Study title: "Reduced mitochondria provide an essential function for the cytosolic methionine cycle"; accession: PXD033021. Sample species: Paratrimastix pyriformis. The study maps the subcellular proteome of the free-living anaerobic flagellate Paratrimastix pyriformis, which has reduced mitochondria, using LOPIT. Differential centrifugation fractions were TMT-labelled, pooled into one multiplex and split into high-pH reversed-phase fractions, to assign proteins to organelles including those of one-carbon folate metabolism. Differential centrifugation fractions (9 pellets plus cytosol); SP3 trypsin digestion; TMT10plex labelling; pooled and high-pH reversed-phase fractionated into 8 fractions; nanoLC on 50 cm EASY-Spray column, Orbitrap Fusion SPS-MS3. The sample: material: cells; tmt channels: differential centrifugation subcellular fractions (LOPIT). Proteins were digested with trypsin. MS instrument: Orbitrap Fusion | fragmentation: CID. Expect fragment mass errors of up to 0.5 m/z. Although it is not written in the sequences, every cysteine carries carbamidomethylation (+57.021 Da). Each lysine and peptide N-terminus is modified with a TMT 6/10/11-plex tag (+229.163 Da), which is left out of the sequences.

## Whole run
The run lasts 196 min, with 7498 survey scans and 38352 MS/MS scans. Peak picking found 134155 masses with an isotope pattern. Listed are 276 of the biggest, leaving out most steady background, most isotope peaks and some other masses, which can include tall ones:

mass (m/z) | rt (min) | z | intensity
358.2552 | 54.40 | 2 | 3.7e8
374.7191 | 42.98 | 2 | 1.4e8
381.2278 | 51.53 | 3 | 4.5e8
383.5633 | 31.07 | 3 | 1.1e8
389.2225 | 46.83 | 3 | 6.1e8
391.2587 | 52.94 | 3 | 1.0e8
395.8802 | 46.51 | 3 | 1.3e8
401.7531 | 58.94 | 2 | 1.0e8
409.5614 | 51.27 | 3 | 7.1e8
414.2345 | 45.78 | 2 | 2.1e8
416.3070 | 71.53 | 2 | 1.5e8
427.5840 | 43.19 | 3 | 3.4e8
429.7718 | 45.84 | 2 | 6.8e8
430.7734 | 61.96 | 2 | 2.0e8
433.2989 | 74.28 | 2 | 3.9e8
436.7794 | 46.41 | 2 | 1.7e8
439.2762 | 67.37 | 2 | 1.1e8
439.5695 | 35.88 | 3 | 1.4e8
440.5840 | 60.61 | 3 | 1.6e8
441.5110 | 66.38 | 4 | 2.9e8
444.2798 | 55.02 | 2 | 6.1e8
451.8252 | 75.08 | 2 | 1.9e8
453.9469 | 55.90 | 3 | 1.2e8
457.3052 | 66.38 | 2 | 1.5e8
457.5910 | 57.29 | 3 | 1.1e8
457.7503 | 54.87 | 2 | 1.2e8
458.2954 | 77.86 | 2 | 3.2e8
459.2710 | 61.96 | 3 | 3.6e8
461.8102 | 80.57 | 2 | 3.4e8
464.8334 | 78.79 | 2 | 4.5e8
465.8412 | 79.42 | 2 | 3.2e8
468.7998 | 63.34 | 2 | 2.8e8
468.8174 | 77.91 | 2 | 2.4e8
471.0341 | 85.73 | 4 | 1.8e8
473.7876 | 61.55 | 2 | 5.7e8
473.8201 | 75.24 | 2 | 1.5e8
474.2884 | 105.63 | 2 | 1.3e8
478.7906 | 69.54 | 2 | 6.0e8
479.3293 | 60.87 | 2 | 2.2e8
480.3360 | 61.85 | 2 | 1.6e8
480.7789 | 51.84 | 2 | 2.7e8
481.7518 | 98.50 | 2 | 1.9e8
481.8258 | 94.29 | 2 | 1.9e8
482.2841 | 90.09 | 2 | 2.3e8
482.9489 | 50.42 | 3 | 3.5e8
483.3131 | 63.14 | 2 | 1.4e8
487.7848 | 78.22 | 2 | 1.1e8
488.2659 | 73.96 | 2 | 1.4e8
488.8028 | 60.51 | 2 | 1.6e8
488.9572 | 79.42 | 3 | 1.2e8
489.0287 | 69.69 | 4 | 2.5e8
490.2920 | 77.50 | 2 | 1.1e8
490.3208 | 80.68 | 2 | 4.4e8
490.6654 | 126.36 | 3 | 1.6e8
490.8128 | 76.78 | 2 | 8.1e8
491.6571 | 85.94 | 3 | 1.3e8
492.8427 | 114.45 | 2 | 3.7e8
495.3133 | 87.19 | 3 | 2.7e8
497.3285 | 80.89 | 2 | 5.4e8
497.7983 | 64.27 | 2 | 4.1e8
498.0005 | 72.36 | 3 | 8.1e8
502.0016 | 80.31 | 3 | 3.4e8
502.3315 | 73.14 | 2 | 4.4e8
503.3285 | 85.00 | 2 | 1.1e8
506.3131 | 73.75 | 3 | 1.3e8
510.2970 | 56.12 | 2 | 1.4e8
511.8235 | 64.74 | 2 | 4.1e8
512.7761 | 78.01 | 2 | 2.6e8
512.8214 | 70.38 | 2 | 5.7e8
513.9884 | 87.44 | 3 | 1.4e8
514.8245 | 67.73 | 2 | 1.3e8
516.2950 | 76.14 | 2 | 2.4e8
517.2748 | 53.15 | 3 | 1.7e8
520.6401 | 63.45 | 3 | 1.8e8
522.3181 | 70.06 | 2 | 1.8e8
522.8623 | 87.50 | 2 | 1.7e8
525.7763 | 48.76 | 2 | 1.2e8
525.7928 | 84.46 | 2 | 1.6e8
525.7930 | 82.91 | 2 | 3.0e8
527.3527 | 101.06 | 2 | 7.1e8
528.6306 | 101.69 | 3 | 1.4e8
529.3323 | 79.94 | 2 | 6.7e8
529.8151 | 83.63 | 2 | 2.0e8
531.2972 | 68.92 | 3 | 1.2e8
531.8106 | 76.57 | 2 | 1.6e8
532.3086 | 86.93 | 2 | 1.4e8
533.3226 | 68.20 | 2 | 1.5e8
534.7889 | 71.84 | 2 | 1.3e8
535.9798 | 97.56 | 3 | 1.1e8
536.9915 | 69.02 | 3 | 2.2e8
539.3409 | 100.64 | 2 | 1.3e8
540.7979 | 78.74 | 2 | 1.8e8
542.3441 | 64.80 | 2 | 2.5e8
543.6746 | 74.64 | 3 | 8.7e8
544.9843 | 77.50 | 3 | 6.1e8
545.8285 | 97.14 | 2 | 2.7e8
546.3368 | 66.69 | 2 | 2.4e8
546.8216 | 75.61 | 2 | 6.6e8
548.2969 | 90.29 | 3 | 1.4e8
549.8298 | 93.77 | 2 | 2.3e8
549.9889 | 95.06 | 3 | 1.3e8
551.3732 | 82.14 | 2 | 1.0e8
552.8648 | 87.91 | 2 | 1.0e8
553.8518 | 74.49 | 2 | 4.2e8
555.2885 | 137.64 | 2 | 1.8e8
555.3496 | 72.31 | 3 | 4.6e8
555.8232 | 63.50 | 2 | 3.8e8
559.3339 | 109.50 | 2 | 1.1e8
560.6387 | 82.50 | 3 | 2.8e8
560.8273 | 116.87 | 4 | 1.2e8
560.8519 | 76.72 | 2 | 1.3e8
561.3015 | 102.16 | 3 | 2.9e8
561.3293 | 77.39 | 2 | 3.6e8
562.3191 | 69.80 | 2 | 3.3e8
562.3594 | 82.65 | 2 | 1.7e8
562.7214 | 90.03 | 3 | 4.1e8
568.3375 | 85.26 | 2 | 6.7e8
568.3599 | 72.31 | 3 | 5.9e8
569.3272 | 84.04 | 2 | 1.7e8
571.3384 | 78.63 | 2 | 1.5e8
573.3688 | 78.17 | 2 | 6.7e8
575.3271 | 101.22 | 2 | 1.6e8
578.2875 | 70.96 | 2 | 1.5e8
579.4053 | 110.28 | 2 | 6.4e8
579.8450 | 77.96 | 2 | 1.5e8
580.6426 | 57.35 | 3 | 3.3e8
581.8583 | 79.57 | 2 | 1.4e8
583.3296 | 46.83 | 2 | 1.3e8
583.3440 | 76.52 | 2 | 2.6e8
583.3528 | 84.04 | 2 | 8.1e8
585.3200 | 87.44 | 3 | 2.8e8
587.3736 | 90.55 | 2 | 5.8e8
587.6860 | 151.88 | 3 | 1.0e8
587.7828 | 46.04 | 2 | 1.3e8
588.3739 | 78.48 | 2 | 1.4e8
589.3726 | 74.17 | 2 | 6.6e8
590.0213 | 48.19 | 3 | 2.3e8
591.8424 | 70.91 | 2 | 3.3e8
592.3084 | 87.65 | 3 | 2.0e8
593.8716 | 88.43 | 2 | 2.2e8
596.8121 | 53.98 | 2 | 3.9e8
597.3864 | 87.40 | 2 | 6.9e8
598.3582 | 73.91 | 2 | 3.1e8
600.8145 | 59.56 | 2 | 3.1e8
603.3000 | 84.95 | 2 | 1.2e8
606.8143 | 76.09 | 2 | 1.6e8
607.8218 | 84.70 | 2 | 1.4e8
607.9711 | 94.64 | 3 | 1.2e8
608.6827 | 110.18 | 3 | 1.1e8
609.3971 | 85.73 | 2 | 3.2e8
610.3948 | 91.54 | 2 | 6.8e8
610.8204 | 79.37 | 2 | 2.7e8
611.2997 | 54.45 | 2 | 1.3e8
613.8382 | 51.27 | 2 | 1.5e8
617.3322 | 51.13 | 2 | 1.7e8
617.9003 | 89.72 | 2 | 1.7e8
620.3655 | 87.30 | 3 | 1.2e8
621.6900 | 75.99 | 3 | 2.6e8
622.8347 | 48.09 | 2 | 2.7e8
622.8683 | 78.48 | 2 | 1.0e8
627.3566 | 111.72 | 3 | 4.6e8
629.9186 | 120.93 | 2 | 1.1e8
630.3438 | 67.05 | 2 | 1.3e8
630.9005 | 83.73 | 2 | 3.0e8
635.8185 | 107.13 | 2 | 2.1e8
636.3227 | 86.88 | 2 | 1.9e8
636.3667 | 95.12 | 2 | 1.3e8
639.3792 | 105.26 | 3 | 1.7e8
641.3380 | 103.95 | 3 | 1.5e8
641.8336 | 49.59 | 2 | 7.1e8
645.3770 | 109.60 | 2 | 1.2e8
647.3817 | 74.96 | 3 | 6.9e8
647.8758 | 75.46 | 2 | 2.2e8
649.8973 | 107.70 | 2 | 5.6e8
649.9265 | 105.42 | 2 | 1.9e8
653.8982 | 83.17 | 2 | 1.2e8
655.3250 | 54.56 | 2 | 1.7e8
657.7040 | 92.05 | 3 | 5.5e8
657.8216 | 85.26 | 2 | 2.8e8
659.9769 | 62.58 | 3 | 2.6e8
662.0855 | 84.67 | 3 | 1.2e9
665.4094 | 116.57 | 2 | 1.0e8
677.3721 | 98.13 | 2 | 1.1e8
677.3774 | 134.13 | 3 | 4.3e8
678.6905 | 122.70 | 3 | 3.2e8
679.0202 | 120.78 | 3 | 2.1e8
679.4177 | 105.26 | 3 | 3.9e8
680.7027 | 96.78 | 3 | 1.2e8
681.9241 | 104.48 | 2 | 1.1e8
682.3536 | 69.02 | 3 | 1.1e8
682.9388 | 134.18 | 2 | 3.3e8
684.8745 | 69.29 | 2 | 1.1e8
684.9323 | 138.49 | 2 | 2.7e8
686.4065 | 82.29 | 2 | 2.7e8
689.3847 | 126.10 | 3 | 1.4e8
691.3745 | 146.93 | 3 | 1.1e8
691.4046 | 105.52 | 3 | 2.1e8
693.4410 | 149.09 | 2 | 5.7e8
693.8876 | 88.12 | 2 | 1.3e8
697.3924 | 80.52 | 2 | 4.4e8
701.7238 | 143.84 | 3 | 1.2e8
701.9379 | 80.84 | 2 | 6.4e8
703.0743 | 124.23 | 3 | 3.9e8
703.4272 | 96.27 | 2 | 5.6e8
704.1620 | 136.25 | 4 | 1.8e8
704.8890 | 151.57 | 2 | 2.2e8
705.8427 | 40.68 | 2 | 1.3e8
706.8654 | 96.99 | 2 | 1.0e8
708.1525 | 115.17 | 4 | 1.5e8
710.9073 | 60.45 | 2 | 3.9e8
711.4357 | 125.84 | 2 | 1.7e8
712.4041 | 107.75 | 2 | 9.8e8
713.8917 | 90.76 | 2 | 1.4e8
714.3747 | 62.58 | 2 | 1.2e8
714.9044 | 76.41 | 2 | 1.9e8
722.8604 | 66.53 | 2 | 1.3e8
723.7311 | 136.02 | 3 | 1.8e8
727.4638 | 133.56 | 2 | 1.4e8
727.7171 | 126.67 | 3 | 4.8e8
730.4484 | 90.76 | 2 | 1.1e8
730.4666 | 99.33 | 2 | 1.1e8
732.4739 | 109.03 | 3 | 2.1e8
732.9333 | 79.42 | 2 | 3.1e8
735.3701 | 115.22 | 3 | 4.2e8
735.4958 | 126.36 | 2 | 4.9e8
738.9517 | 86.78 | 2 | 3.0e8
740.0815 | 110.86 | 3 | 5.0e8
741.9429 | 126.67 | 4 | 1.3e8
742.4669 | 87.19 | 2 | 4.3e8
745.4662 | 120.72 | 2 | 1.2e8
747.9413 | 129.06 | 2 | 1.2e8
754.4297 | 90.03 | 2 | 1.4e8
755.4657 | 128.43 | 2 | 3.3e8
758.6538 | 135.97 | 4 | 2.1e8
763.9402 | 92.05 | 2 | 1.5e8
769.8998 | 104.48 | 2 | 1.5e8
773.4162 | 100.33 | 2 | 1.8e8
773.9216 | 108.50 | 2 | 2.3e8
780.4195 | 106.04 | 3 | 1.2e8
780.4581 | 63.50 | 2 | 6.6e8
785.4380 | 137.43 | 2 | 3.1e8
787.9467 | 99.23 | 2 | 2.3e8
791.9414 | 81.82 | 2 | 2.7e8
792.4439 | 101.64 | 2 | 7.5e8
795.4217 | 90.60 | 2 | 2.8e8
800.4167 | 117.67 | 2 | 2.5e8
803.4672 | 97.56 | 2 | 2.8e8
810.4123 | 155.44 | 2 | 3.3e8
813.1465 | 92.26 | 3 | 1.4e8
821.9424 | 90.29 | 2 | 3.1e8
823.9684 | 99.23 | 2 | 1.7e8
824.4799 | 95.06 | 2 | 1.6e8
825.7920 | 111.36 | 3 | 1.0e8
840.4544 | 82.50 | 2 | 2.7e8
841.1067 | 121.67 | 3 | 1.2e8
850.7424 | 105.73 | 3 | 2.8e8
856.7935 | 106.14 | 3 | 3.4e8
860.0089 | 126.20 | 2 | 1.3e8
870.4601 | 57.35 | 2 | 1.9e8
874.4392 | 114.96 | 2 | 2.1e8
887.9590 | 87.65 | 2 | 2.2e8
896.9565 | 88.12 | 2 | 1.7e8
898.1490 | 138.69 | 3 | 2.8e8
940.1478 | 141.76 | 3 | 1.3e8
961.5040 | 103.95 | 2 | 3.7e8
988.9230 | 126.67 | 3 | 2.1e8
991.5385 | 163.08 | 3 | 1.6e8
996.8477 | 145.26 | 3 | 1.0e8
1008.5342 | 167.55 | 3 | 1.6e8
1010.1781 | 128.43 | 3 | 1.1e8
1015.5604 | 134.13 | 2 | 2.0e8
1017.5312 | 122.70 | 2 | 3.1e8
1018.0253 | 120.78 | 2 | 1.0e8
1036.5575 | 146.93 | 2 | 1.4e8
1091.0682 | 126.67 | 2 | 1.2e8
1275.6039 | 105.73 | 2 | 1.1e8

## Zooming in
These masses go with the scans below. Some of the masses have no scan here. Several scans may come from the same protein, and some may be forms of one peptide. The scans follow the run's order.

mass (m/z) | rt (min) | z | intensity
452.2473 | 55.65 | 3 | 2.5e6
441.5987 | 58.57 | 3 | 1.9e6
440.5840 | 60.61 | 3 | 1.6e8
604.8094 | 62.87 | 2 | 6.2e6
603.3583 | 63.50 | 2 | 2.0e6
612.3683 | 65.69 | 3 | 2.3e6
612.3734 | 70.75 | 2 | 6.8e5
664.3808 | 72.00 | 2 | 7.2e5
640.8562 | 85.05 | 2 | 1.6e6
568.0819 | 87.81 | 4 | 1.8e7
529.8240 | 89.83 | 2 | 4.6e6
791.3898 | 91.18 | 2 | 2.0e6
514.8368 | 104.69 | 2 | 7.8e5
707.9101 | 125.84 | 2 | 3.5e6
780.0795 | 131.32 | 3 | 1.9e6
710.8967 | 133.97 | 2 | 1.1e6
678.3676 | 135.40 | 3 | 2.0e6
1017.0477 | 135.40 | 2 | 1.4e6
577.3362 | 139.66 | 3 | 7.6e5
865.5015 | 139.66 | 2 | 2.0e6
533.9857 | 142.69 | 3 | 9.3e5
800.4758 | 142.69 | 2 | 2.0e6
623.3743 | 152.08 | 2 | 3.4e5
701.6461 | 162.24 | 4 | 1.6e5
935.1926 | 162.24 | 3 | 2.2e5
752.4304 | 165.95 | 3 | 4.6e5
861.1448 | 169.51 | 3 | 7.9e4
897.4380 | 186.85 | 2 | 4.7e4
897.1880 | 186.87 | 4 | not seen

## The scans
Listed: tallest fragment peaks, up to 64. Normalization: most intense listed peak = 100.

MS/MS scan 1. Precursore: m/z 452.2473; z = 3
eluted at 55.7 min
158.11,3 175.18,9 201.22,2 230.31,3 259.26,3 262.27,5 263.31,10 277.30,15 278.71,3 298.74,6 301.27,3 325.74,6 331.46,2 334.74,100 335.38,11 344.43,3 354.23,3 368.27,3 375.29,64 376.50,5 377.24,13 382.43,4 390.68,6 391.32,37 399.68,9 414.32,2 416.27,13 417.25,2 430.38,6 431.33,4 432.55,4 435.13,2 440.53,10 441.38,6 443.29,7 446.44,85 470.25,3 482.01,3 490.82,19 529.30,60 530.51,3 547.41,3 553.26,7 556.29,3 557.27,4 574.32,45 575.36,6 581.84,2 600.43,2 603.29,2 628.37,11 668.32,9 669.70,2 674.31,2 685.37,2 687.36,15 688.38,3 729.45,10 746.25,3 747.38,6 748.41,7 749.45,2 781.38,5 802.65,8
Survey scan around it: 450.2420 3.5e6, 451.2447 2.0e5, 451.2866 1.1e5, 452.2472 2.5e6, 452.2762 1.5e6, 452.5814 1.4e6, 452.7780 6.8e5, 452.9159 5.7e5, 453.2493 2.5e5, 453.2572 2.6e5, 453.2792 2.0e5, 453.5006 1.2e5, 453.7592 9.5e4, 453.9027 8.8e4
Fragment matches:
  175.18 y1
  262.27 y2
  375.29 y3
  574.32 y5
  687.36 y6
  344.43 y6(2+)
  470.25 y8(2+)
  301.27 b1
  416.27 b2
  553.26 b3
  277.30 b3(2+)
  668.32 b4
  334.74 b4(2+)
  781.38 b5
  391.32 b5(2+)
  490.82 b7(2+)
  547.41 b8(2+)
  158.11 y1-NH3
  417.25 b2 M+1
  575.36 y5 M+1
  688.38 y6 M+1
Leading candidate: ADHDLQALSR (prob. 99%)
From: Nuclear pore protein (PAPYR_2077, A0ABQ8UST2)

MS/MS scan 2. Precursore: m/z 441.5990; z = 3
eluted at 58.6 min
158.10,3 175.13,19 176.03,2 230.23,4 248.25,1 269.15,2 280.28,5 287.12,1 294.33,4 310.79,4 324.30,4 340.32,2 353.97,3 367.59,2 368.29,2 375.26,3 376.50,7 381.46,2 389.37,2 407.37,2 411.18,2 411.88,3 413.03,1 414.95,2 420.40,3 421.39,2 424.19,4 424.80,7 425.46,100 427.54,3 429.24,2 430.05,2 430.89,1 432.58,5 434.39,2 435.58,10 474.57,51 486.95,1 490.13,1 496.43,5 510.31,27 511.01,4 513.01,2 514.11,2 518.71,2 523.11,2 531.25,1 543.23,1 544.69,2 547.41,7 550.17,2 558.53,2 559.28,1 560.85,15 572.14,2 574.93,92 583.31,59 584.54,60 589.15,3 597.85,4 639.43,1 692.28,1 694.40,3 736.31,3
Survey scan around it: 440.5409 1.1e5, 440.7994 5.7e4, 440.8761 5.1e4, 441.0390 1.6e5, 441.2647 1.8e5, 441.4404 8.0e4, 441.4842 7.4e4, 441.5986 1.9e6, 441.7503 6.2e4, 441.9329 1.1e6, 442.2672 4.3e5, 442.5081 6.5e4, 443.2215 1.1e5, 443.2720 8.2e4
Fragment matches:
  175.13 y1
  375.26 y3
  589.15 y5
  736.31 y6
  425.46 b3(2+)
  510.31 b5(2+)
  574.93 b6(2+)
  158.10 y1-NH3
  474.57 b4(2+) or y4
  435.58 p-H2O(3+)
Leading candidate: KFDVAER (prob. 95%)
From: WD40 repeat protein (PAPYR_4165, A0ABQ8UMS2)

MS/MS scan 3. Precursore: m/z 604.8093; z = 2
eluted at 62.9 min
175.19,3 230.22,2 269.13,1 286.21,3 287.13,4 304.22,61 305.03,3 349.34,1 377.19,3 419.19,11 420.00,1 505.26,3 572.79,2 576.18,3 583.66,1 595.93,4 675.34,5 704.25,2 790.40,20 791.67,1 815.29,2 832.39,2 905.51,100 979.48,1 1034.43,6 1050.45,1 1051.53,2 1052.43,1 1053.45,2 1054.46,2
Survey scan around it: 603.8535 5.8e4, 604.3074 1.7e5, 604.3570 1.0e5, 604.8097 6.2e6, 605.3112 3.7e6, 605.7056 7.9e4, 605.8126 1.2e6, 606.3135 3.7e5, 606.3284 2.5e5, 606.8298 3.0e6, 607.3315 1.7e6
Fragment matches:
  175.19 y1
  304.22 y2
  419.19 y3
  832.39 y7
  377.19 b1
  505.26 b2
  790.40 b5
  905.51 b6
  1034.43 b7
  286.21 y2-H2O
  287.13 y2-NH3
  595.93 p-H2O(2+)
  420.00 y3 M+1
Leading candidate: FQGDLDER (prob. 90%)
From: Alkylbase DNA N-glycosylase (PAPYR_5152, A0ABQ8UIN2)

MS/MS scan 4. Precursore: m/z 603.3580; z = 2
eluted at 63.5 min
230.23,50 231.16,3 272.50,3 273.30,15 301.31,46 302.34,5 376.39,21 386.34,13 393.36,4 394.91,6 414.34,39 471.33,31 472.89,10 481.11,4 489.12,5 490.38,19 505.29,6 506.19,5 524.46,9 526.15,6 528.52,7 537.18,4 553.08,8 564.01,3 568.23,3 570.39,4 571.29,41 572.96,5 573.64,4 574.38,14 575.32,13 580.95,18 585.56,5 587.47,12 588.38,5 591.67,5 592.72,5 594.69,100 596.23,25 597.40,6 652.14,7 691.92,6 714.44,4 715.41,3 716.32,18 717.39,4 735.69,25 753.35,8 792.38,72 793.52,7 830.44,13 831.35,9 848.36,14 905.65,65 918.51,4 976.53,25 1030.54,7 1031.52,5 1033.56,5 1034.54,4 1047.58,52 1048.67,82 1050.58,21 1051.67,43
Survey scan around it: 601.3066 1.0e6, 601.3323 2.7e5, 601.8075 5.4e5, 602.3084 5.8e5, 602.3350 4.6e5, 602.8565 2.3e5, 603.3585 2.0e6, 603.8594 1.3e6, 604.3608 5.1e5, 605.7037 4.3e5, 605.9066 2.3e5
Fragment matches:
  376.39 y1
  490.38 y2
  735.69 y4
  792.38 y5
  905.65 y6
  301.31 b1
  414.34 b2
  471.33 b3
  716.32 b5
  830.44 b6
  587.47 y3-NH3
  273.30 a1
  386.34 a2
  574.38 a4
  594.69 p-H2O(2+)
  588.38 y3-NH3 M+1
  717.39 b5 M+1
  793.52 y5 M+1
Leading candidate: ALGMNNK (prob. 60%) or something else (prob. 40%)
From: Dynein heavy chain AAA module D4 domain-containing protein (PAPYR_11793, A0ABQ8U315), if the peptide is right

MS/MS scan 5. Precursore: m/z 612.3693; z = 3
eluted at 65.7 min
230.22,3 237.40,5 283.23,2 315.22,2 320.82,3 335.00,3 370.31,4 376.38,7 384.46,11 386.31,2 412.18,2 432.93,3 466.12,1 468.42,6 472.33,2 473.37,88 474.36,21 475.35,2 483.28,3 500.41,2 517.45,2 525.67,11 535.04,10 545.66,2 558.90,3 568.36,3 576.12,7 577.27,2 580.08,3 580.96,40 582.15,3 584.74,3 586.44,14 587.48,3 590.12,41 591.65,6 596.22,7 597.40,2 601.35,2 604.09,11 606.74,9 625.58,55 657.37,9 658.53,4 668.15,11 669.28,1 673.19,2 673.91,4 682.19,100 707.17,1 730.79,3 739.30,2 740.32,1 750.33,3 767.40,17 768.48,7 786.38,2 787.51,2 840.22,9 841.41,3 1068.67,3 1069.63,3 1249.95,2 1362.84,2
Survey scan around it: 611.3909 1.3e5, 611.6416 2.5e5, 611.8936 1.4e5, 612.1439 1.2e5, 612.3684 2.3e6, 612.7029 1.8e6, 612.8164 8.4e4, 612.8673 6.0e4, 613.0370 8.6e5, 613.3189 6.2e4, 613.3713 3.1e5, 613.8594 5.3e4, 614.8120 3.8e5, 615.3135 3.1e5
Fragment matches:
  376.38 y1
  473.37 y2
  237.40 y2(2+)
  586.44 y3
  657.37 y4
  786.38 y5
  1068.67 y8
  535.04 y8(2+)
  767.40 b5
  384.46 b5(2+)
  432.93 b6(2+)
  468.42 b7(2+)
  590.12 b9(2+)
  625.58 b10(2+)
  1362.84 b11
  682.19 b11(2+)
  568.36 y3-H2O
  483.28 b2-NH3
  750.33 b5-NH3
  580.96 b9-H2O(2+)
  525.67 b8(2+) or y8-H2O(2+)
  668.15 b4 or y11(2+)
  606.74 p-H2O(3+)
  474.36 y2 M+1
  587.48 y3 M+1
  658.53 y4 M+1
  1069.63 y8 M+1
Leading candidate: RNPAVPANEALPK (prob. 99%)
From: Glutathione synthetase (PAPYR_1875, A0ABQ8URH2)

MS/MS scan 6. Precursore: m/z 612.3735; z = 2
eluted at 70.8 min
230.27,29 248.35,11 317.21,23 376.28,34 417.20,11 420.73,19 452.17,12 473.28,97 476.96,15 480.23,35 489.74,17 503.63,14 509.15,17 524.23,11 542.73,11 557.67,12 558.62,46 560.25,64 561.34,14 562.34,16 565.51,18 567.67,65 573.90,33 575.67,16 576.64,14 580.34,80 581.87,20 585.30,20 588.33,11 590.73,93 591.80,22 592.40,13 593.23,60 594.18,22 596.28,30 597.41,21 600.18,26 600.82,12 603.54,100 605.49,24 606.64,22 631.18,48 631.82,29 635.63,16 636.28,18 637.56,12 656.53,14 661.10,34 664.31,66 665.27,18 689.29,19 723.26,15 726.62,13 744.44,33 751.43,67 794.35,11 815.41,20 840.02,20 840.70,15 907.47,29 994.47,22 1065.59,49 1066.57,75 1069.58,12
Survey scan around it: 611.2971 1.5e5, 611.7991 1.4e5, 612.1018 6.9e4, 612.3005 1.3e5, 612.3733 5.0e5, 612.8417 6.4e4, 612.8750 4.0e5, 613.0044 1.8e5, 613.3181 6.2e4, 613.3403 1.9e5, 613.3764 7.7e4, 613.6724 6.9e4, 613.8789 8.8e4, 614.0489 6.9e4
Fragment matches:
  376.28 y1
  473.28 y2
  560.25 y3
  631.18 y4
  744.44 y5
  907.47 y6
  317.21 b1
  480.23 b2
  593.23 b3
  664.31 b4
  751.43 b5
  452.17 a2
  603.54 p-H2O(2+)
  561.34 y3 M+1
  594.18 b3 M+1
  665.27 b4 M+1
Leading candidate: SYLASPK (prob. 99%)
From: Hydrogenase maturase HydF (M4QSK6)

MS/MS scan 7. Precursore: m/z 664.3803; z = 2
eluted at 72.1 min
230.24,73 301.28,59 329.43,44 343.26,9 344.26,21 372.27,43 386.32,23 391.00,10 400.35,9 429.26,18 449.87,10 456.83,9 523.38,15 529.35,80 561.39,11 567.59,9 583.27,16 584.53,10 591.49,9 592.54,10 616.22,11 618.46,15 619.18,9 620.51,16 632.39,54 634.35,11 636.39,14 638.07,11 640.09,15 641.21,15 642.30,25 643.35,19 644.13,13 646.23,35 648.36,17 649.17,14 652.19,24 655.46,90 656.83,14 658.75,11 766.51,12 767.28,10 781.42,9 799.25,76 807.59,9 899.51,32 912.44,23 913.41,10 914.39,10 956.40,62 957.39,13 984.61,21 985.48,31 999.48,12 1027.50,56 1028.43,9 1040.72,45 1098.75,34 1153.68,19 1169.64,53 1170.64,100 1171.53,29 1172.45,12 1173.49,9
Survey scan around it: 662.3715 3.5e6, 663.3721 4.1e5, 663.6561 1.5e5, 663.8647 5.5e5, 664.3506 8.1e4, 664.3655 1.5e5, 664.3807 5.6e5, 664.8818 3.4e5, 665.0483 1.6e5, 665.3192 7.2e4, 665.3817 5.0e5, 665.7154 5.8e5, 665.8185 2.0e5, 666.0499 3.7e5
Fragment matches:
  529.35 y4
  899.51 y8
  956.40 y9
  1027.50 y10
  301.28 b1
  372.27 b2
  429.26 b3
  583.27 b5
  799.25 b7
  912.44 b8
  1040.72 b9
  1153.68 b10
  781.42 b7-H2O
  344.26 a2
  655.46 p-H2O(2+)
  913.41 b8 M+1
  957.39 y9 M+1
  1028.43 y10 M+1
Leading candidate: AAGPGSELQLR (prob. 99%)
From: Hydrogenase maturase HydF (M4QSK6)

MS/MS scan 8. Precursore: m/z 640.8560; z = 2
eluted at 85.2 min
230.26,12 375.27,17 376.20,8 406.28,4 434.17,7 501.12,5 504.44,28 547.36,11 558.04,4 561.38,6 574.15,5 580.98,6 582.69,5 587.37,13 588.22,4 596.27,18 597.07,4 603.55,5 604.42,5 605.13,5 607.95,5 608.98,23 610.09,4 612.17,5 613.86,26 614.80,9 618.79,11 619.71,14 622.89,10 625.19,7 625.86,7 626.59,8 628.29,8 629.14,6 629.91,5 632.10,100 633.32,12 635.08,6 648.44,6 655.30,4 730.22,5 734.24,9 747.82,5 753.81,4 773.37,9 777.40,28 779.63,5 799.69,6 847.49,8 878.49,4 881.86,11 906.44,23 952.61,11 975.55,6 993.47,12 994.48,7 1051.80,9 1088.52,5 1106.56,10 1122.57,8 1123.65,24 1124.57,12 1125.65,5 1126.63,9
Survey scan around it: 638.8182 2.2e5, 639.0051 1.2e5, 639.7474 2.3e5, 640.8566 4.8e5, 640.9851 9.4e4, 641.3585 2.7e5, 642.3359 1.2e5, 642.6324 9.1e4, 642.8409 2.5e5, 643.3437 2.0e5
Fragment matches:
  375.27 y3
  633.32 y5
  734.24 y6
  847.49 y7
  434.17 b2
  547.36 b3
  648.44 b4
  777.40 b5
  906.44 b6
  993.47 b7
  1106.56 b8
  975.55 b7-H2O
  1088.52 b8-H2O
  406.28 a2
  878.49 a6
  632.10 p-H2O(2+)
Leading candidate: GFITEESIR (prob. 99%)
From: EF-hand domain-containing protein (PAPYR_1404, A0ABQ8UUU8)

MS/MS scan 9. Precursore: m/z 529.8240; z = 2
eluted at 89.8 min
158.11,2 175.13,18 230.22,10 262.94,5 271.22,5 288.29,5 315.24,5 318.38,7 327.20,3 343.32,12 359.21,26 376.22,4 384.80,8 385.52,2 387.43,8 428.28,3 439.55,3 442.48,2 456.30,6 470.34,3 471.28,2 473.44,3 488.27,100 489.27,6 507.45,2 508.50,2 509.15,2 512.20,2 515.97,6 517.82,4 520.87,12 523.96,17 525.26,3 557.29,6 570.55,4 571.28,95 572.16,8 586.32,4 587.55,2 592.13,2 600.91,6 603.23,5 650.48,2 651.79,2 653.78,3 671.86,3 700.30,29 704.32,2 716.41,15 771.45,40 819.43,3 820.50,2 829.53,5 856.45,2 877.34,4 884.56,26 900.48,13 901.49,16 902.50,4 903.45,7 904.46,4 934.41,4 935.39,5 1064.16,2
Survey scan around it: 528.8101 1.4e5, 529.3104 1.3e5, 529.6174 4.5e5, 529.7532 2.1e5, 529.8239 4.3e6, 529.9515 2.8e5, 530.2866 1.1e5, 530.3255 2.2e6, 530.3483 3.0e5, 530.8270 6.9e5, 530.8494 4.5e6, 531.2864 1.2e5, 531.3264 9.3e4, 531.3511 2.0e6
Fragment matches:
  175.13 y1
  288.29 y2
  359.21 y3
  488.27 y4
  603.23 y5
  716.41 y6
  343.32 b1
  456.30 b2
  571.28 b3
  700.30 b4
  771.45 b5
  884.56 b6
  158.11 y1-NH3
  271.22 y2-NH3
  470.34 y4-H2O
  586.32 y5-NH3
  315.24 a1
  428.28 a2
  520.87 p-H2O(2+)
  489.27 y4 M+1
  572.16 b3 M+1
Leading candidate: LLDEAIR (prob. 99%)
From: Nuclear pore protein (PAPYR_2077, A0ABQ8UST2)

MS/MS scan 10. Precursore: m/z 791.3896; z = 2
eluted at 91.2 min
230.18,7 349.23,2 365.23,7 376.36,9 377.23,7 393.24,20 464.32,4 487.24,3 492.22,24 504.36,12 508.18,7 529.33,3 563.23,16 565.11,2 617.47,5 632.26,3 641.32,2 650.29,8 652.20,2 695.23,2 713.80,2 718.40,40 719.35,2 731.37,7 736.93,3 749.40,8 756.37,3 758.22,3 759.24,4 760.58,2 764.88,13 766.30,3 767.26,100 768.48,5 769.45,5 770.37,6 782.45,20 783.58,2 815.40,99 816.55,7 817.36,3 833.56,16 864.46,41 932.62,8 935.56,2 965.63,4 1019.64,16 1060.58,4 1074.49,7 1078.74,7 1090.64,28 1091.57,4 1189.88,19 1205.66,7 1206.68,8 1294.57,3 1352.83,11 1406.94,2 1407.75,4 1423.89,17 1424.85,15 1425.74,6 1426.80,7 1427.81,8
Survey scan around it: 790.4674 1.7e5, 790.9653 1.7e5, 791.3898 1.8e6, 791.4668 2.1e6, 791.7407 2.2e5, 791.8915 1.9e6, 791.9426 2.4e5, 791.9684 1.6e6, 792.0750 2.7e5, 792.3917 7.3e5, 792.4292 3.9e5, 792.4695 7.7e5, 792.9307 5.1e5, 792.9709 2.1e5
Fragment matches:
  718.40 y7
  815.40 y8
  1074.49 y11
  508.18 b2
  652.20 b4
  767.26 b5
  864.46 b6
  935.56 b7
  1294.57 b11
  1407.75 b12
  749.40 b5-H2O
  349.23 a1
  782.45 p-H2O(2+)
  719.35 y7 M+1
  816.55 y8 M+1
Leading candidate: FMGSDPAGCAALR (prob. 99%)
From: Glutathione synthetase (PAPYR_1875, A0ABQ8URH2)

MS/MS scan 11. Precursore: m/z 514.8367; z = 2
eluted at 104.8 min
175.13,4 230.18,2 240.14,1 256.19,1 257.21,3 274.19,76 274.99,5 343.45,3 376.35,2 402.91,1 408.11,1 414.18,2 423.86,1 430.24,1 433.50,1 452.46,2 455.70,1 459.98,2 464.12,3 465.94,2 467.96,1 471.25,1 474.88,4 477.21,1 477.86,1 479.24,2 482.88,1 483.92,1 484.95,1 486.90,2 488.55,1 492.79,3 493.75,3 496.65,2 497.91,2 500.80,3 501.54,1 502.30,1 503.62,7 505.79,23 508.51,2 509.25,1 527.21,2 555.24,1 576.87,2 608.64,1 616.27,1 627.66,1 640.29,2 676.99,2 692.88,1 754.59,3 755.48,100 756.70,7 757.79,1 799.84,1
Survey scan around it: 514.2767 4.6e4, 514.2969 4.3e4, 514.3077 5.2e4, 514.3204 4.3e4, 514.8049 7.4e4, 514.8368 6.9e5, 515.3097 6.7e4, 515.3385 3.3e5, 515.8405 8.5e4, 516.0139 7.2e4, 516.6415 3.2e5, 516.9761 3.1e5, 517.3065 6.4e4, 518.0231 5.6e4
Fragment matches:
  175.13 y1
  274.19 y2
  343.45 b1
  640.29 b4
  755.48 b5
  257.21 y2-NH3
  505.79 p-H2O(2+)
Leading candidate: LALIDVR (prob. 95%)
From: WD40 repeat protein (PAPYR_4165, A0ABQ8UMS2)

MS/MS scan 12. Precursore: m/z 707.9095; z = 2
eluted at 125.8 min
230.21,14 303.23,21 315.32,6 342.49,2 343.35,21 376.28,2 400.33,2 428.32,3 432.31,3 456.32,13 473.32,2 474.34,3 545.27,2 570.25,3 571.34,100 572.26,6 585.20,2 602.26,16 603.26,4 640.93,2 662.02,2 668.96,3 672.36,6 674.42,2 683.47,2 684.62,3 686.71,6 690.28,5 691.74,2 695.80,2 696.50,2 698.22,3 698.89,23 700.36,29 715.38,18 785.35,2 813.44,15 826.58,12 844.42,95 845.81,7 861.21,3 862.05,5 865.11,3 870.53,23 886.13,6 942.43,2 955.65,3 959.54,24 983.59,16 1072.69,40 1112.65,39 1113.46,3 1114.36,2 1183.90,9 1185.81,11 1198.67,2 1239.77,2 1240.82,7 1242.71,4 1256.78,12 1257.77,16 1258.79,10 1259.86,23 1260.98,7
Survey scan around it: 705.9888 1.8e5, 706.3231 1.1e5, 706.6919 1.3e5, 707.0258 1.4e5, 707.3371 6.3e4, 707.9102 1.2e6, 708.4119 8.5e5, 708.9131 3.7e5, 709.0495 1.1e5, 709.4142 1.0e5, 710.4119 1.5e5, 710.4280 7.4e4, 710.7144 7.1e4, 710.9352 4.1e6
Fragment matches:
  303.23 y3
  432.31 y4
  545.27 y5
  602.26 y6
  715.38 y7
  844.42 y8
  959.54 y9
  1072.69 y10
  343.35 b1
  456.32 b2
  571.34 b3
  700.36 b4
  813.44 b5
  870.53 b6
  983.59 b7
  1112.65 b8
  1240.82 b10
  585.20 y6-NH3
  942.43 y9-NH3
  315.32 a1
  428.32 a2
  672.36 a4
  955.65 a7
  698.89 p-H2O(2+)
  572.26 b3 M+1
  603.26 y6 M+1
  1113.46 b8 M+1
Leading candidate: LLDELGLEAGR (prob. 99%)
From: WD40 repeat protein (PAPYR_4165, A0ABQ8UMS2)

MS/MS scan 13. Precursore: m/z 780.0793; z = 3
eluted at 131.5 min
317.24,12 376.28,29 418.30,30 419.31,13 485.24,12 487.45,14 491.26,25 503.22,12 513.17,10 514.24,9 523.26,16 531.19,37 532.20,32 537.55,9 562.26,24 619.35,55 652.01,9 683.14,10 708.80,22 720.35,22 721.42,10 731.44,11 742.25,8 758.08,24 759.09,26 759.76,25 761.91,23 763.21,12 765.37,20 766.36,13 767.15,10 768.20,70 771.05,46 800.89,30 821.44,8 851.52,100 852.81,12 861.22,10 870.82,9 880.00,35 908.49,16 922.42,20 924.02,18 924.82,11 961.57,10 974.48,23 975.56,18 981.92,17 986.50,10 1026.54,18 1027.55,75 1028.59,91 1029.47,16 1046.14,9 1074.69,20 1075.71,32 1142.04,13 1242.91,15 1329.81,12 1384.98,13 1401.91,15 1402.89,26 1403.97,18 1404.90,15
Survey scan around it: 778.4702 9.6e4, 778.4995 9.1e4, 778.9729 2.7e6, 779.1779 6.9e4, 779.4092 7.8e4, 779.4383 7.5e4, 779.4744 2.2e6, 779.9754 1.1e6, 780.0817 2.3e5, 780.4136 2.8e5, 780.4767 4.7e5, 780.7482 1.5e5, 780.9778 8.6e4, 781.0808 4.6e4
Fragment matches:
  376.28 y1
  491.26 y2
  562.26 y3
  619.35 y4
  720.35 y5
  821.44 y6
  922.42 y7
  485.24 b3
  742.25 b5
  986.50 b7
  708.80 b11(2+)
  981.92 b17(2+)
  800.89 b13-H2O(2+)
  851.52 b14-H2O(2+)
  880.00 b15-H2O(2+)
  721.42 y5 M+1
Leading candidate: AALEQMLSDDITTTGADK (prob. 90%)
From: WD40 repeat protein (PAPYR_4165, A0ABQ8UMS2)

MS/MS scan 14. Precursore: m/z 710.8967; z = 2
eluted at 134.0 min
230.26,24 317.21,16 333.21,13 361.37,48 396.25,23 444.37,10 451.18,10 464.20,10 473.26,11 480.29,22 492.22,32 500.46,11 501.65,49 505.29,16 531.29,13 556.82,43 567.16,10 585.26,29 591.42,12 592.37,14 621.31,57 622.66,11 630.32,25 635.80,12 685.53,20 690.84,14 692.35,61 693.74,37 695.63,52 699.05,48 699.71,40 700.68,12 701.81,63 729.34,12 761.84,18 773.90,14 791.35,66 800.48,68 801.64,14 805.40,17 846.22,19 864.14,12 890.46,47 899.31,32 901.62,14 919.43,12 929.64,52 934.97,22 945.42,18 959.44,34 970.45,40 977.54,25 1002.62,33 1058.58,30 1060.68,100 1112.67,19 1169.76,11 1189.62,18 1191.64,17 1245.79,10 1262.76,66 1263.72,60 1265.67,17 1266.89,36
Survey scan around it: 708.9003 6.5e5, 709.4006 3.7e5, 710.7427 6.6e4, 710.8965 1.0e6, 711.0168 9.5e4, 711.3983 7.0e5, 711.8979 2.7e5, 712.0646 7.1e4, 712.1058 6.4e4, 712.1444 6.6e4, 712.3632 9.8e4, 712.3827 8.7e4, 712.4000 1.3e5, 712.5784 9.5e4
Fragment matches:
  444.37 y4
  531.29 y5
  630.32 y6
  729.34 y7
  800.48 y8
  929.64 y9
  1060.68 y10
  492.22 b2
  621.31 b3
  692.35 b4
  791.35 b5
  890.46 b6
  977.54 b7
  1189.62 b9
  1058.58 b8-H2O
  333.21 a1
  464.20 a2
  701.81 p-H2O(2+)
  801.64 y8 M+1
Leading candidate: MMEAVVSVLGR (prob. 99%)
From: Membrane bound O-acyl transferase family protein (PAPYR_6529, A0ABQ8UHG5)

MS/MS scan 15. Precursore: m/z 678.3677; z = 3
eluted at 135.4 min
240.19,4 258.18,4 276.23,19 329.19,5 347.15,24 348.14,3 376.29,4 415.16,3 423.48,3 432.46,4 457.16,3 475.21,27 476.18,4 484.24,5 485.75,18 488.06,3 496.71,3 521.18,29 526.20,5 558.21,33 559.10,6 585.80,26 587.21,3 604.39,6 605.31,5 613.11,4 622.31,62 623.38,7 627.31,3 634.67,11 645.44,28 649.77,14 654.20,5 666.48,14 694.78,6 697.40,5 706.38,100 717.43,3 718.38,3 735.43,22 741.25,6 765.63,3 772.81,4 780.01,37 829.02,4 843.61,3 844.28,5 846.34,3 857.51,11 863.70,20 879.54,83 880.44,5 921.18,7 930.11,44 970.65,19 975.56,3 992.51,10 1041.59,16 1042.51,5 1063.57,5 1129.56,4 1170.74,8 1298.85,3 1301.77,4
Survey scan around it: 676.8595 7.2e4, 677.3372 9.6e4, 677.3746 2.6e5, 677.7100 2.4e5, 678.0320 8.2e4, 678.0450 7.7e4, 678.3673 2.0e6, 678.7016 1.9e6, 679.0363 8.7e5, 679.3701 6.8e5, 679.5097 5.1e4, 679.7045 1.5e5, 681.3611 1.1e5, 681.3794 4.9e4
Fragment matches:
  276.23 y2
  347.15 y3
  475.21 y4
  622.31 y5
  735.43 y6
  992.51 y8
  496.71 y8(2+)
  1063.57 y9
  694.78 y12(2+)
  558.21 b3
  645.44 b4
  857.51 b6
  970.65 b7
  485.75 b7(2+)
  1041.59 b8
  521.18 b8(2+)
  1170.74 b9
  585.80 b9(2+)
  649.77 b10(2+)
  706.38 b11(2+)
  780.01 b12(2+)
  879.54 b14(2+)
  930.11 b15(2+)
  258.18 y2-H2O
  329.19 y3-H2O
  604.39 y5-H2O
  717.43 y6-H2O
  718.38 y6-NH3
  627.31 b4-H2O
  697.40 b11-H2O(2+)
  476.18 y4 M+1
  559.10 b3 M+1
  623.38 y5 M+1
  1042.51 b8 M+1
Leading candidate: NTISPDLAEQIFQATR (prob. 99%)
From: Polymerase nucleotidyl transferase domain-containing protein (PAPYR_3392, A0ABQ8UMG3)

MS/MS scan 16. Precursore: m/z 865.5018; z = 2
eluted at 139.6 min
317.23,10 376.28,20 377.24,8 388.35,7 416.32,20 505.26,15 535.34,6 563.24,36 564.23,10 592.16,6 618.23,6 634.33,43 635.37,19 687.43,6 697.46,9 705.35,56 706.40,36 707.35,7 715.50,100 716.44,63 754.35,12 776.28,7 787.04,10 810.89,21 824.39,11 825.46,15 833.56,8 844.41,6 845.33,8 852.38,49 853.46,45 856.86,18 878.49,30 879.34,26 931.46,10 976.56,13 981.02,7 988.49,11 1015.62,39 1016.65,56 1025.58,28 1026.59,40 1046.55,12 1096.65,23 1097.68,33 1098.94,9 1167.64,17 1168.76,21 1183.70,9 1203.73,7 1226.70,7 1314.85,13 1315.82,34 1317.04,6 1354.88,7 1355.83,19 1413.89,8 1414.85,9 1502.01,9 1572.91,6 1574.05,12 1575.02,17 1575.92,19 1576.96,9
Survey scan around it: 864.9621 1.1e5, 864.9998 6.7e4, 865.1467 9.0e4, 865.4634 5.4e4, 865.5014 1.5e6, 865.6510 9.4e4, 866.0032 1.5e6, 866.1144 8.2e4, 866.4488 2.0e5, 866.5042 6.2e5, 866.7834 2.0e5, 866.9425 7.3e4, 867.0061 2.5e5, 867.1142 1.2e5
Fragment matches:
  376.28 y1
  505.26 y2
  618.23 y3
  715.50 y4
  878.49 y5
  1025.58 y6
  1096.65 y7
  1167.64 y8
  1314.85 y9
  1413.89 y10
  317.23 b1
  416.32 b2
  563.24 b3
  634.33 b4
  705.35 b5
  852.38 b6
  1015.62 b7
  1354.88 b10
  697.46 y4-H2O
  687.43 b5-H2O
  388.35 a2
  535.34 a3
  564.23 b3 M+1
  635.37 b4 M+1
  1414.85 y10 M+1
Leading candidate: SVFAAFYPLEK (prob. 99%)
From: Glutathione synthetase (PAPYR_1875, A0ABQ8URH2)

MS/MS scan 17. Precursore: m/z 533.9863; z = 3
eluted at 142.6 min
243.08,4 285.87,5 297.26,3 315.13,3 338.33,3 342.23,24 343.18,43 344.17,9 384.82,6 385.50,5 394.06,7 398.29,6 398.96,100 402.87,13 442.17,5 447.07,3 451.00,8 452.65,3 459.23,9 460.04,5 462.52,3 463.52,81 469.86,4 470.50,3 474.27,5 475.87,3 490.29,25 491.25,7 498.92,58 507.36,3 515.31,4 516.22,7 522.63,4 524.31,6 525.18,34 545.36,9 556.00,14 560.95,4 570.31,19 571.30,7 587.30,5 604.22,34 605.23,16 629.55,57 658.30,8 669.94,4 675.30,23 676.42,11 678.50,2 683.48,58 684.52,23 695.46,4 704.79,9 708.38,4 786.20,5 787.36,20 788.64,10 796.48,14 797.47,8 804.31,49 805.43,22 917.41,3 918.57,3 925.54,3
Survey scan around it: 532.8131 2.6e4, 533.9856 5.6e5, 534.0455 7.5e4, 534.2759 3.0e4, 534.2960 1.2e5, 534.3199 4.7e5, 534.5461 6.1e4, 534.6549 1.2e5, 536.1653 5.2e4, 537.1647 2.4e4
Fragment matches:
  490.29 y4
  604.22 y5
  675.30 y6
  804.31 y7
  402.87 y7(2+)
  917.41 y8
  459.23 y8(2+)
  442.17 b2
  570.31 b3
  683.48 b4
  342.23 b4(2+)
  796.48 b5
  398.96 b5(2+)
  925.54 b6
  463.52 b6(2+)
  498.92 b7(2+)
  556.00 b8(2+)
  658.30 y6-NH3
  315.13 a1
  343.18 y3 or b1
  629.55 b9(2+) or y11(2+)
  491.25 y4 M+1
  571.30 b3 M+1
  605.23 y5 M+1
  676.42 y6 M+1
  684.52 b4 M+1
  797.47 b5 M+1
  805.43 y7 M+1
Leading candidate: LVQLIEANFPAR (prob. 99%)
From: Hydrogenase maturase HydF (M4QSK6)

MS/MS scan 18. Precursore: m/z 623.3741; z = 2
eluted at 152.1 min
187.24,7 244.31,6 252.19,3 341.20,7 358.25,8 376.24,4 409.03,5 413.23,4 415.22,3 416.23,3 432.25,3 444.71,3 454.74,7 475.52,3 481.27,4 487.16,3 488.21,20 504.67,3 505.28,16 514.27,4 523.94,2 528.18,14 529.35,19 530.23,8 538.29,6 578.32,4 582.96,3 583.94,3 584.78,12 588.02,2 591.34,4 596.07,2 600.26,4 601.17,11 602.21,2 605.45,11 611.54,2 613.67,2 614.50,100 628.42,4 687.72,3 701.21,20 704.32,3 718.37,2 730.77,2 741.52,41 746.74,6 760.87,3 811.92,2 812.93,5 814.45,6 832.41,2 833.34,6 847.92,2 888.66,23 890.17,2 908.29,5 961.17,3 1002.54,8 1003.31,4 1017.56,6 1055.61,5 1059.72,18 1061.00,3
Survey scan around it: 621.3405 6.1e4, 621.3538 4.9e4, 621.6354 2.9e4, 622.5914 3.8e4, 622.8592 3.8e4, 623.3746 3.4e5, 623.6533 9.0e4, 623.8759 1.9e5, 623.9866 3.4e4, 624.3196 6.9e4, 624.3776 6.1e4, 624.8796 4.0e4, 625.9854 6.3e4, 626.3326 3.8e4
Fragment matches:
  187.24 y2
  244.31 y3
  358.25 y4
  505.28 y5
  416.23 b2
  529.35 b3
  628.42 b4
  741.52 b5
  888.66 b6
  1002.54 b7
  1059.72 b8
  341.20 y4-NH3
  488.21 y5-NH3
  614.50 p-H2O(2+)
  530.23 b3 M+1
Leading candidate: SVLVLFNGPA (prob. 99%)
From: Hydrogenase maturase HydF (M4QSK6)

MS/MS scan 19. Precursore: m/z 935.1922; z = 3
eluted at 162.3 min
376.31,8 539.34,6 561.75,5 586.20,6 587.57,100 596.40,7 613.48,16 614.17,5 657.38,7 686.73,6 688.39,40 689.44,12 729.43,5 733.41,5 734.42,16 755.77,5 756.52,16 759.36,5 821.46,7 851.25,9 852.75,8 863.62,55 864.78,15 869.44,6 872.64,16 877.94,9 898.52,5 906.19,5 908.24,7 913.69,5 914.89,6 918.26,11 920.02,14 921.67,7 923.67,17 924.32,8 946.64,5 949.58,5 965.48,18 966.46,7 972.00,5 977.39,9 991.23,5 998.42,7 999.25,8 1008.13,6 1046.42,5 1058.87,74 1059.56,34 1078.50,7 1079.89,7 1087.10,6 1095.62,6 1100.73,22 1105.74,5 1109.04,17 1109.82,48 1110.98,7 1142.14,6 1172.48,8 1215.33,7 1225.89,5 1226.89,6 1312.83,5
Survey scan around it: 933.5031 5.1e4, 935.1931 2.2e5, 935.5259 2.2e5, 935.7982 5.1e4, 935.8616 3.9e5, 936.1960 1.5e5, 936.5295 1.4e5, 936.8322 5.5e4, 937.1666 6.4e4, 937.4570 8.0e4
Fragment matches:
  376.31 y1
  587.57 y3
  688.39 y4
  851.25 y5
  965.48 y6
  1078.50 y7
  1109.82 y18(2+)
  586.20 b4
  657.38 b5
  756.52 b6
  869.44 b7
  1225.89 b10
  613.48 b10(2+)
  1312.83 b11
  863.62 b15(2+)
  920.02 b16(2+)
  977.39 b17(2+)
  1058.87 b18(2+)
  1109.04 b19(2+)
  1095.62 b9-NH3
  689.44 y4 M+1
  966.46 y6 M+1
Leading candidate: DAGLAVLENLSTAQLLNYTPNK (prob. 99%)
From: Root hair defective 3 GTP-binding protein (RHD3) (PAPYR_8144, A0ABQ8UCS2)

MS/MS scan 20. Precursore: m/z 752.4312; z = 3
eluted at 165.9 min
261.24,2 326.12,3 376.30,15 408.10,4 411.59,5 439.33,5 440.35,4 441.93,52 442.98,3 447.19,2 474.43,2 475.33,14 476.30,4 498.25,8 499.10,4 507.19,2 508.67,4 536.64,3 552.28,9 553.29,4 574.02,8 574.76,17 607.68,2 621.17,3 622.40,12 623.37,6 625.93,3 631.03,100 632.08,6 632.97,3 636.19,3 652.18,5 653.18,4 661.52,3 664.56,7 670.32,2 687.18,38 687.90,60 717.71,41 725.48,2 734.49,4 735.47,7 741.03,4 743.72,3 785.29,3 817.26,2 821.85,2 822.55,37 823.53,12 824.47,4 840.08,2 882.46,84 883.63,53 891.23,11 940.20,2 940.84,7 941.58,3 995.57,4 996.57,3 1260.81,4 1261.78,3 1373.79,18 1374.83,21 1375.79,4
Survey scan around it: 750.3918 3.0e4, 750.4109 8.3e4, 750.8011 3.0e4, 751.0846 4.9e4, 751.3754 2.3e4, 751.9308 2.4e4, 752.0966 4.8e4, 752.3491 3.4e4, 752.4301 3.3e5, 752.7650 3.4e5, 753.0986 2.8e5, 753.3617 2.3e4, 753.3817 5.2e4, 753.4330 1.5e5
Fragment matches:
  376.30 y1
  475.33 y2
  622.40 y3
  882.46 y5
  441.93 y5(2+)
  995.57 y6
  717.71 y10(2+)
  822.55 b5
  574.76 b8(2+)
  1260.81 b9
  631.03 b9(2+)
  1373.79 b10
  687.18 b10(2+)
  891.23 b13(2+)
  476.30 y2 M+1
  623.37 y3 M+1
  823.53 b5 M+1
  883.63 y5 M+1
  996.57 y6 M+1
  1261.78 b9 M+1
Leading candidate: CYVVAPPMLLPYFVK (prob. 99%)
From: Membrane bound O-acyl transferase family protein (PAPYR_6529, A0ABQ8UHG5)

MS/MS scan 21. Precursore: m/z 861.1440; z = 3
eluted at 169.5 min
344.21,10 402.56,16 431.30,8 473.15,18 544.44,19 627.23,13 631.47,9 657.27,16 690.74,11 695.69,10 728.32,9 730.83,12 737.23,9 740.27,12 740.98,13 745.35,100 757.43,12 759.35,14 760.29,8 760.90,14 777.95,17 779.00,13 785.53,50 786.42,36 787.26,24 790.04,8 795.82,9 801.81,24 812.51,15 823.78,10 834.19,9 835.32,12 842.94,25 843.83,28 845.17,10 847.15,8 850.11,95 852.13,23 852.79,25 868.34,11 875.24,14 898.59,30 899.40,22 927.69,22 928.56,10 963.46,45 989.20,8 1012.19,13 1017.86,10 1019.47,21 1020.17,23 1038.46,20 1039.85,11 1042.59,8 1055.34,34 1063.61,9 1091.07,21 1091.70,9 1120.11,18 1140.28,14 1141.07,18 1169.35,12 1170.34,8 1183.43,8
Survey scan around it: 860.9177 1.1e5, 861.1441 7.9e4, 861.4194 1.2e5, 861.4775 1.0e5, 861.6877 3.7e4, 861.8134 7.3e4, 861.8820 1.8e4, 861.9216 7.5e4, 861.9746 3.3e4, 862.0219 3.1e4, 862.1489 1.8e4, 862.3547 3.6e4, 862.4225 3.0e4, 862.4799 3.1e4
Fragment matches:
  473.15 y5
  544.44 y6
  657.27 y7
  728.32 y8
  785.53 y9
  898.59 y10
  344.21 b1
  431.30 b2
  627.23 b4
  927.69 b16(2+)
  963.46 b17(2+)
  1055.34 b19(2+)
  1140.28 b21(2+)
  899.40 y10 M+1
Leading candidate: NSPVIQNSDTLDGLLGALAAVGAR (prob. 99%)
From: Protein kinase domain-containing protein (PAPYR_10416, A0ABQ8U8P5)

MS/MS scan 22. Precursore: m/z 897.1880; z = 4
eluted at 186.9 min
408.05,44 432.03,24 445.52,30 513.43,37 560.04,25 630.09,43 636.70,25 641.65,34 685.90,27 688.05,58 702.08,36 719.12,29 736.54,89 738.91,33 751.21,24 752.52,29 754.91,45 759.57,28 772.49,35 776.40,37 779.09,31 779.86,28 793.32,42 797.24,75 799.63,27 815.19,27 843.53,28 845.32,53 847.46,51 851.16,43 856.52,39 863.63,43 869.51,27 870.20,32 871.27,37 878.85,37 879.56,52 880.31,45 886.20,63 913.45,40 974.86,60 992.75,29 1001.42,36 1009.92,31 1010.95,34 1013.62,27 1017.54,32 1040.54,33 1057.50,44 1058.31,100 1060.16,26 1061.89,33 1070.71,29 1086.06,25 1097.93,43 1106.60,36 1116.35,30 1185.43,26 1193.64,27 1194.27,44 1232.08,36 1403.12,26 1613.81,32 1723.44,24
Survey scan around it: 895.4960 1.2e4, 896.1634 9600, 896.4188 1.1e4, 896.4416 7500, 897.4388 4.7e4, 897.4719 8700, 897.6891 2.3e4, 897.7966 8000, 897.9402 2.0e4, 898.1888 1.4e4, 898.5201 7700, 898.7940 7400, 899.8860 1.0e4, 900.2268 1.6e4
Fragment matches:
  432.03 y4
  736.54 y15(2+)
  886.20 y18(2+)
  1001.42 y20(2+)
  1057.50 y21(2+)
  1058.31 b20(2+)
  1185.43 b23(2+)
  1013.62 b19-H2O(2+)
Leading candidate: SLGGEAAAEGEGDVIDDDLAAALAEIEAAEAAEGR (prob. 60%) or something else (prob. 40%)
From: Alkylbase DNA N-glycosylase (PAPYR_5152, A0ABQ8UIN2), if the peptide is right

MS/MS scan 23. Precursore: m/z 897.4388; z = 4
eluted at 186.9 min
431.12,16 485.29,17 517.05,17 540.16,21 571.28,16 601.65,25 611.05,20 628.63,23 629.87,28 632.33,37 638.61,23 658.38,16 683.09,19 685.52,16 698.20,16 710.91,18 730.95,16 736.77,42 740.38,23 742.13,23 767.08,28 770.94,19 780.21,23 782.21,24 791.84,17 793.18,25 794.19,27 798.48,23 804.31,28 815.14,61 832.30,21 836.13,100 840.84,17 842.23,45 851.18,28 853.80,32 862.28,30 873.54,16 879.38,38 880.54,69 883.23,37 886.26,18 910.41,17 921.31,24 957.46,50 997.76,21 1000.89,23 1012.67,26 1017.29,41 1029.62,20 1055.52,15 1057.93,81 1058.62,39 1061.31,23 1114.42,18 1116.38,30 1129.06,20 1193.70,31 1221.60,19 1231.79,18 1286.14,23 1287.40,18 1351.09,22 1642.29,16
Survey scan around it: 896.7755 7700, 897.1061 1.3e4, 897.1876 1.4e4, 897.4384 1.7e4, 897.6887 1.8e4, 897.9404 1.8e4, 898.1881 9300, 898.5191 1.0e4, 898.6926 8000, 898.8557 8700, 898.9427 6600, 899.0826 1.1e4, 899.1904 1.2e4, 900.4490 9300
Fragment matches:
  632.33 y6
  1000.89 y20(2+)
  1351.09 y27(2+)
  1129.06 b22(2+)
  485.29 y5-H2O
  736.77 y15(2+) or b14(2+)
  1057.93 b20(2+) or y21(2+)
Leading candidate: SLGGEAAAEGEGDVIDDDLAAALAEIEAAEAAEGR picked at isotope +1 (prob. 60%) or something else (prob. 40%)
From: Alkylbase DNA N-glycosylase (PAPYR_5152, A0ABQ8UIN2), if the peptide is right

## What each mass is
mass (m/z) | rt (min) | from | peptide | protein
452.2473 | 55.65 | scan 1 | ADHDLQALSR | Nuclear pore protein (A0ABQ8UST2)
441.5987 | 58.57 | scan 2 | KFDVAER | WD40 repeat protein (A0ABQ8UMS2)
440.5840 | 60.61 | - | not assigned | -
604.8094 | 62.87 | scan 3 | FQGDLDER | Alkylbase DNA N-glycosylase (A0ABQ8UIN2)
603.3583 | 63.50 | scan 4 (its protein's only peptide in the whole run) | ALGMNNK (uncertain) | Dynein heavy chain AAA module D4 domain-containing protein (A0ABQ8U315), if the peptide is right (rests on one peptide)
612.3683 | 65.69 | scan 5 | RNPAVPANEALPK | Glutathione synthetase (A0ABQ8URH2)
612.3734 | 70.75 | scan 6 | SYLASPK | Hydrogenase maturase HydF (M4QSK6)
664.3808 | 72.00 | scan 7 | AAGPGSELQLR | Hydrogenase maturase HydF (M4QSK6)
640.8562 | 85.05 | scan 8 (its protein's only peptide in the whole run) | GFITEESIR | EF-hand domain-containing protein (A0ABQ8UUU8) (rests on one peptide)
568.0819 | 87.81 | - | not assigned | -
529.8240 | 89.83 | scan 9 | LLDEAIR | Nuclear pore protein (A0ABQ8UST2)
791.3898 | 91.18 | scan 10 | FMGSDPAGCAALR | Glutathione synthetase (A0ABQ8URH2)
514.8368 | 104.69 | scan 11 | LALIDVR | WD40 repeat protein (A0ABQ8UMS2)
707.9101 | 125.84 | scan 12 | LLDELGLEAGR | WD40 repeat protein (A0ABQ8UMS2)
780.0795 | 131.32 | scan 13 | AALEQMLSDDITTTGADK | WD40 repeat protein (A0ABQ8UMS2)
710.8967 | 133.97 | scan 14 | MMEAVVSVLGR | Membrane bound O-acyl transferase family protein (A0ABQ8UHG5)
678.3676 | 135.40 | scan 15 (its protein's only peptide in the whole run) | NTISPDLAEQIFQATR | Polymerase nucleotidyl transferase domain-containing protein (A0ABQ8UMG3) (rests on one peptide)
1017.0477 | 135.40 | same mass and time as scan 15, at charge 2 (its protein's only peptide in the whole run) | NTISPDLAEQIFQATR | Polymerase nucleotidyl transferase domain-containing protein (A0ABQ8UMG3) (rests on one peptide)
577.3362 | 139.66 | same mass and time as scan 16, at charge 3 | SVFAAFYPLEK | Glutathione synthetase (A0ABQ8URH2)
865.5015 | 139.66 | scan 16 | SVFAAFYPLEK | Glutathione synthetase (A0ABQ8URH2)
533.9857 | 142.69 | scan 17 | LVQLIEANFPAR | Hydrogenase maturase HydF (M4QSK6)
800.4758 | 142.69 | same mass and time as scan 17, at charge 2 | LVQLIEANFPAR | Hydrogenase maturase HydF (M4QSK6)
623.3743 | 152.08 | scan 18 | SVLVLFNGPA | Hydrogenase maturase HydF (M4QSK6)
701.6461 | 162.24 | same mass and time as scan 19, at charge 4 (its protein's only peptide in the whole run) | DAGLAVLENLSTAQLLNYTPNK | Root hair defective 3 GTP-binding protein (RHD3) (A0ABQ8UCS2) (rests on one peptide)
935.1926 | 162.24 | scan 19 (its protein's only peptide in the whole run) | DAGLAVLENLSTAQLLNYTPNK | Root hair defective 3 GTP-binding protein (RHD3) (A0ABQ8UCS2) (rests on one peptide)
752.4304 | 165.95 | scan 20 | CYVVAPPMLLPYFVK | Membrane bound O-acyl transferase family protein (A0ABQ8UHG5)
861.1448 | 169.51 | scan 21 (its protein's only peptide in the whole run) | NSPVIQNSDTLDGLLGALAAVGAR | Protein kinase domain-containing protein (A0ABQ8U8P5) (rests on one peptide)
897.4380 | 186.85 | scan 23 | SLGGEAAAEGEGDVIDDDLAAALAEIEAAEAAEGR picked at isotope +1 (uncertain) | Alkylbase DNA N-glycosylase (A0ABQ8UIN2), if the peptide is right
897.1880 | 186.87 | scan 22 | SLGGEAAAEGEGDVIDDDLAAALAEIEAAEAAEGR (uncertain) | Alkylbase DNA N-glycosylase (A0ABQ8UIN2), if the peptide is right

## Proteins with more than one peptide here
- Scans 1 and 9: 2 peptides of Nuclear pore protein (PAPYR_2077, A0ABQ8UST2). These scans cover residues 68-77 and 668-674 of its 748 residues.
- Scans 2, 11, 12 and 13: 4 peptides of WD40 repeat protein (PAPYR_4165, A0ABQ8UMS2). These scans cover residues 95-101, 302-308, 544-554 and 631-648 of its 827 residues.
- Scans 5, 10 and 16: 3 peptides of Glutathione synthetase (PAPYR_1875, A0ABQ8URH2). These scans cover residues 157-169 and 378-401 of its 598 residues.
- Scans 6, 7, 17 and 18: 4 peptides of Hydrogenase maturase HydF (M4QSK6). These scans cover residues 59-69, 183-192, 271-282 and 526-532 of its 548 residues.
- Scans 14 and 20: 2 peptides of Membrane bound O-acyl transferase family protein (PAPYR_6529, A0ABQ8UHG5). These scans cover residues 1-11 and 217-231 of its 490 residues.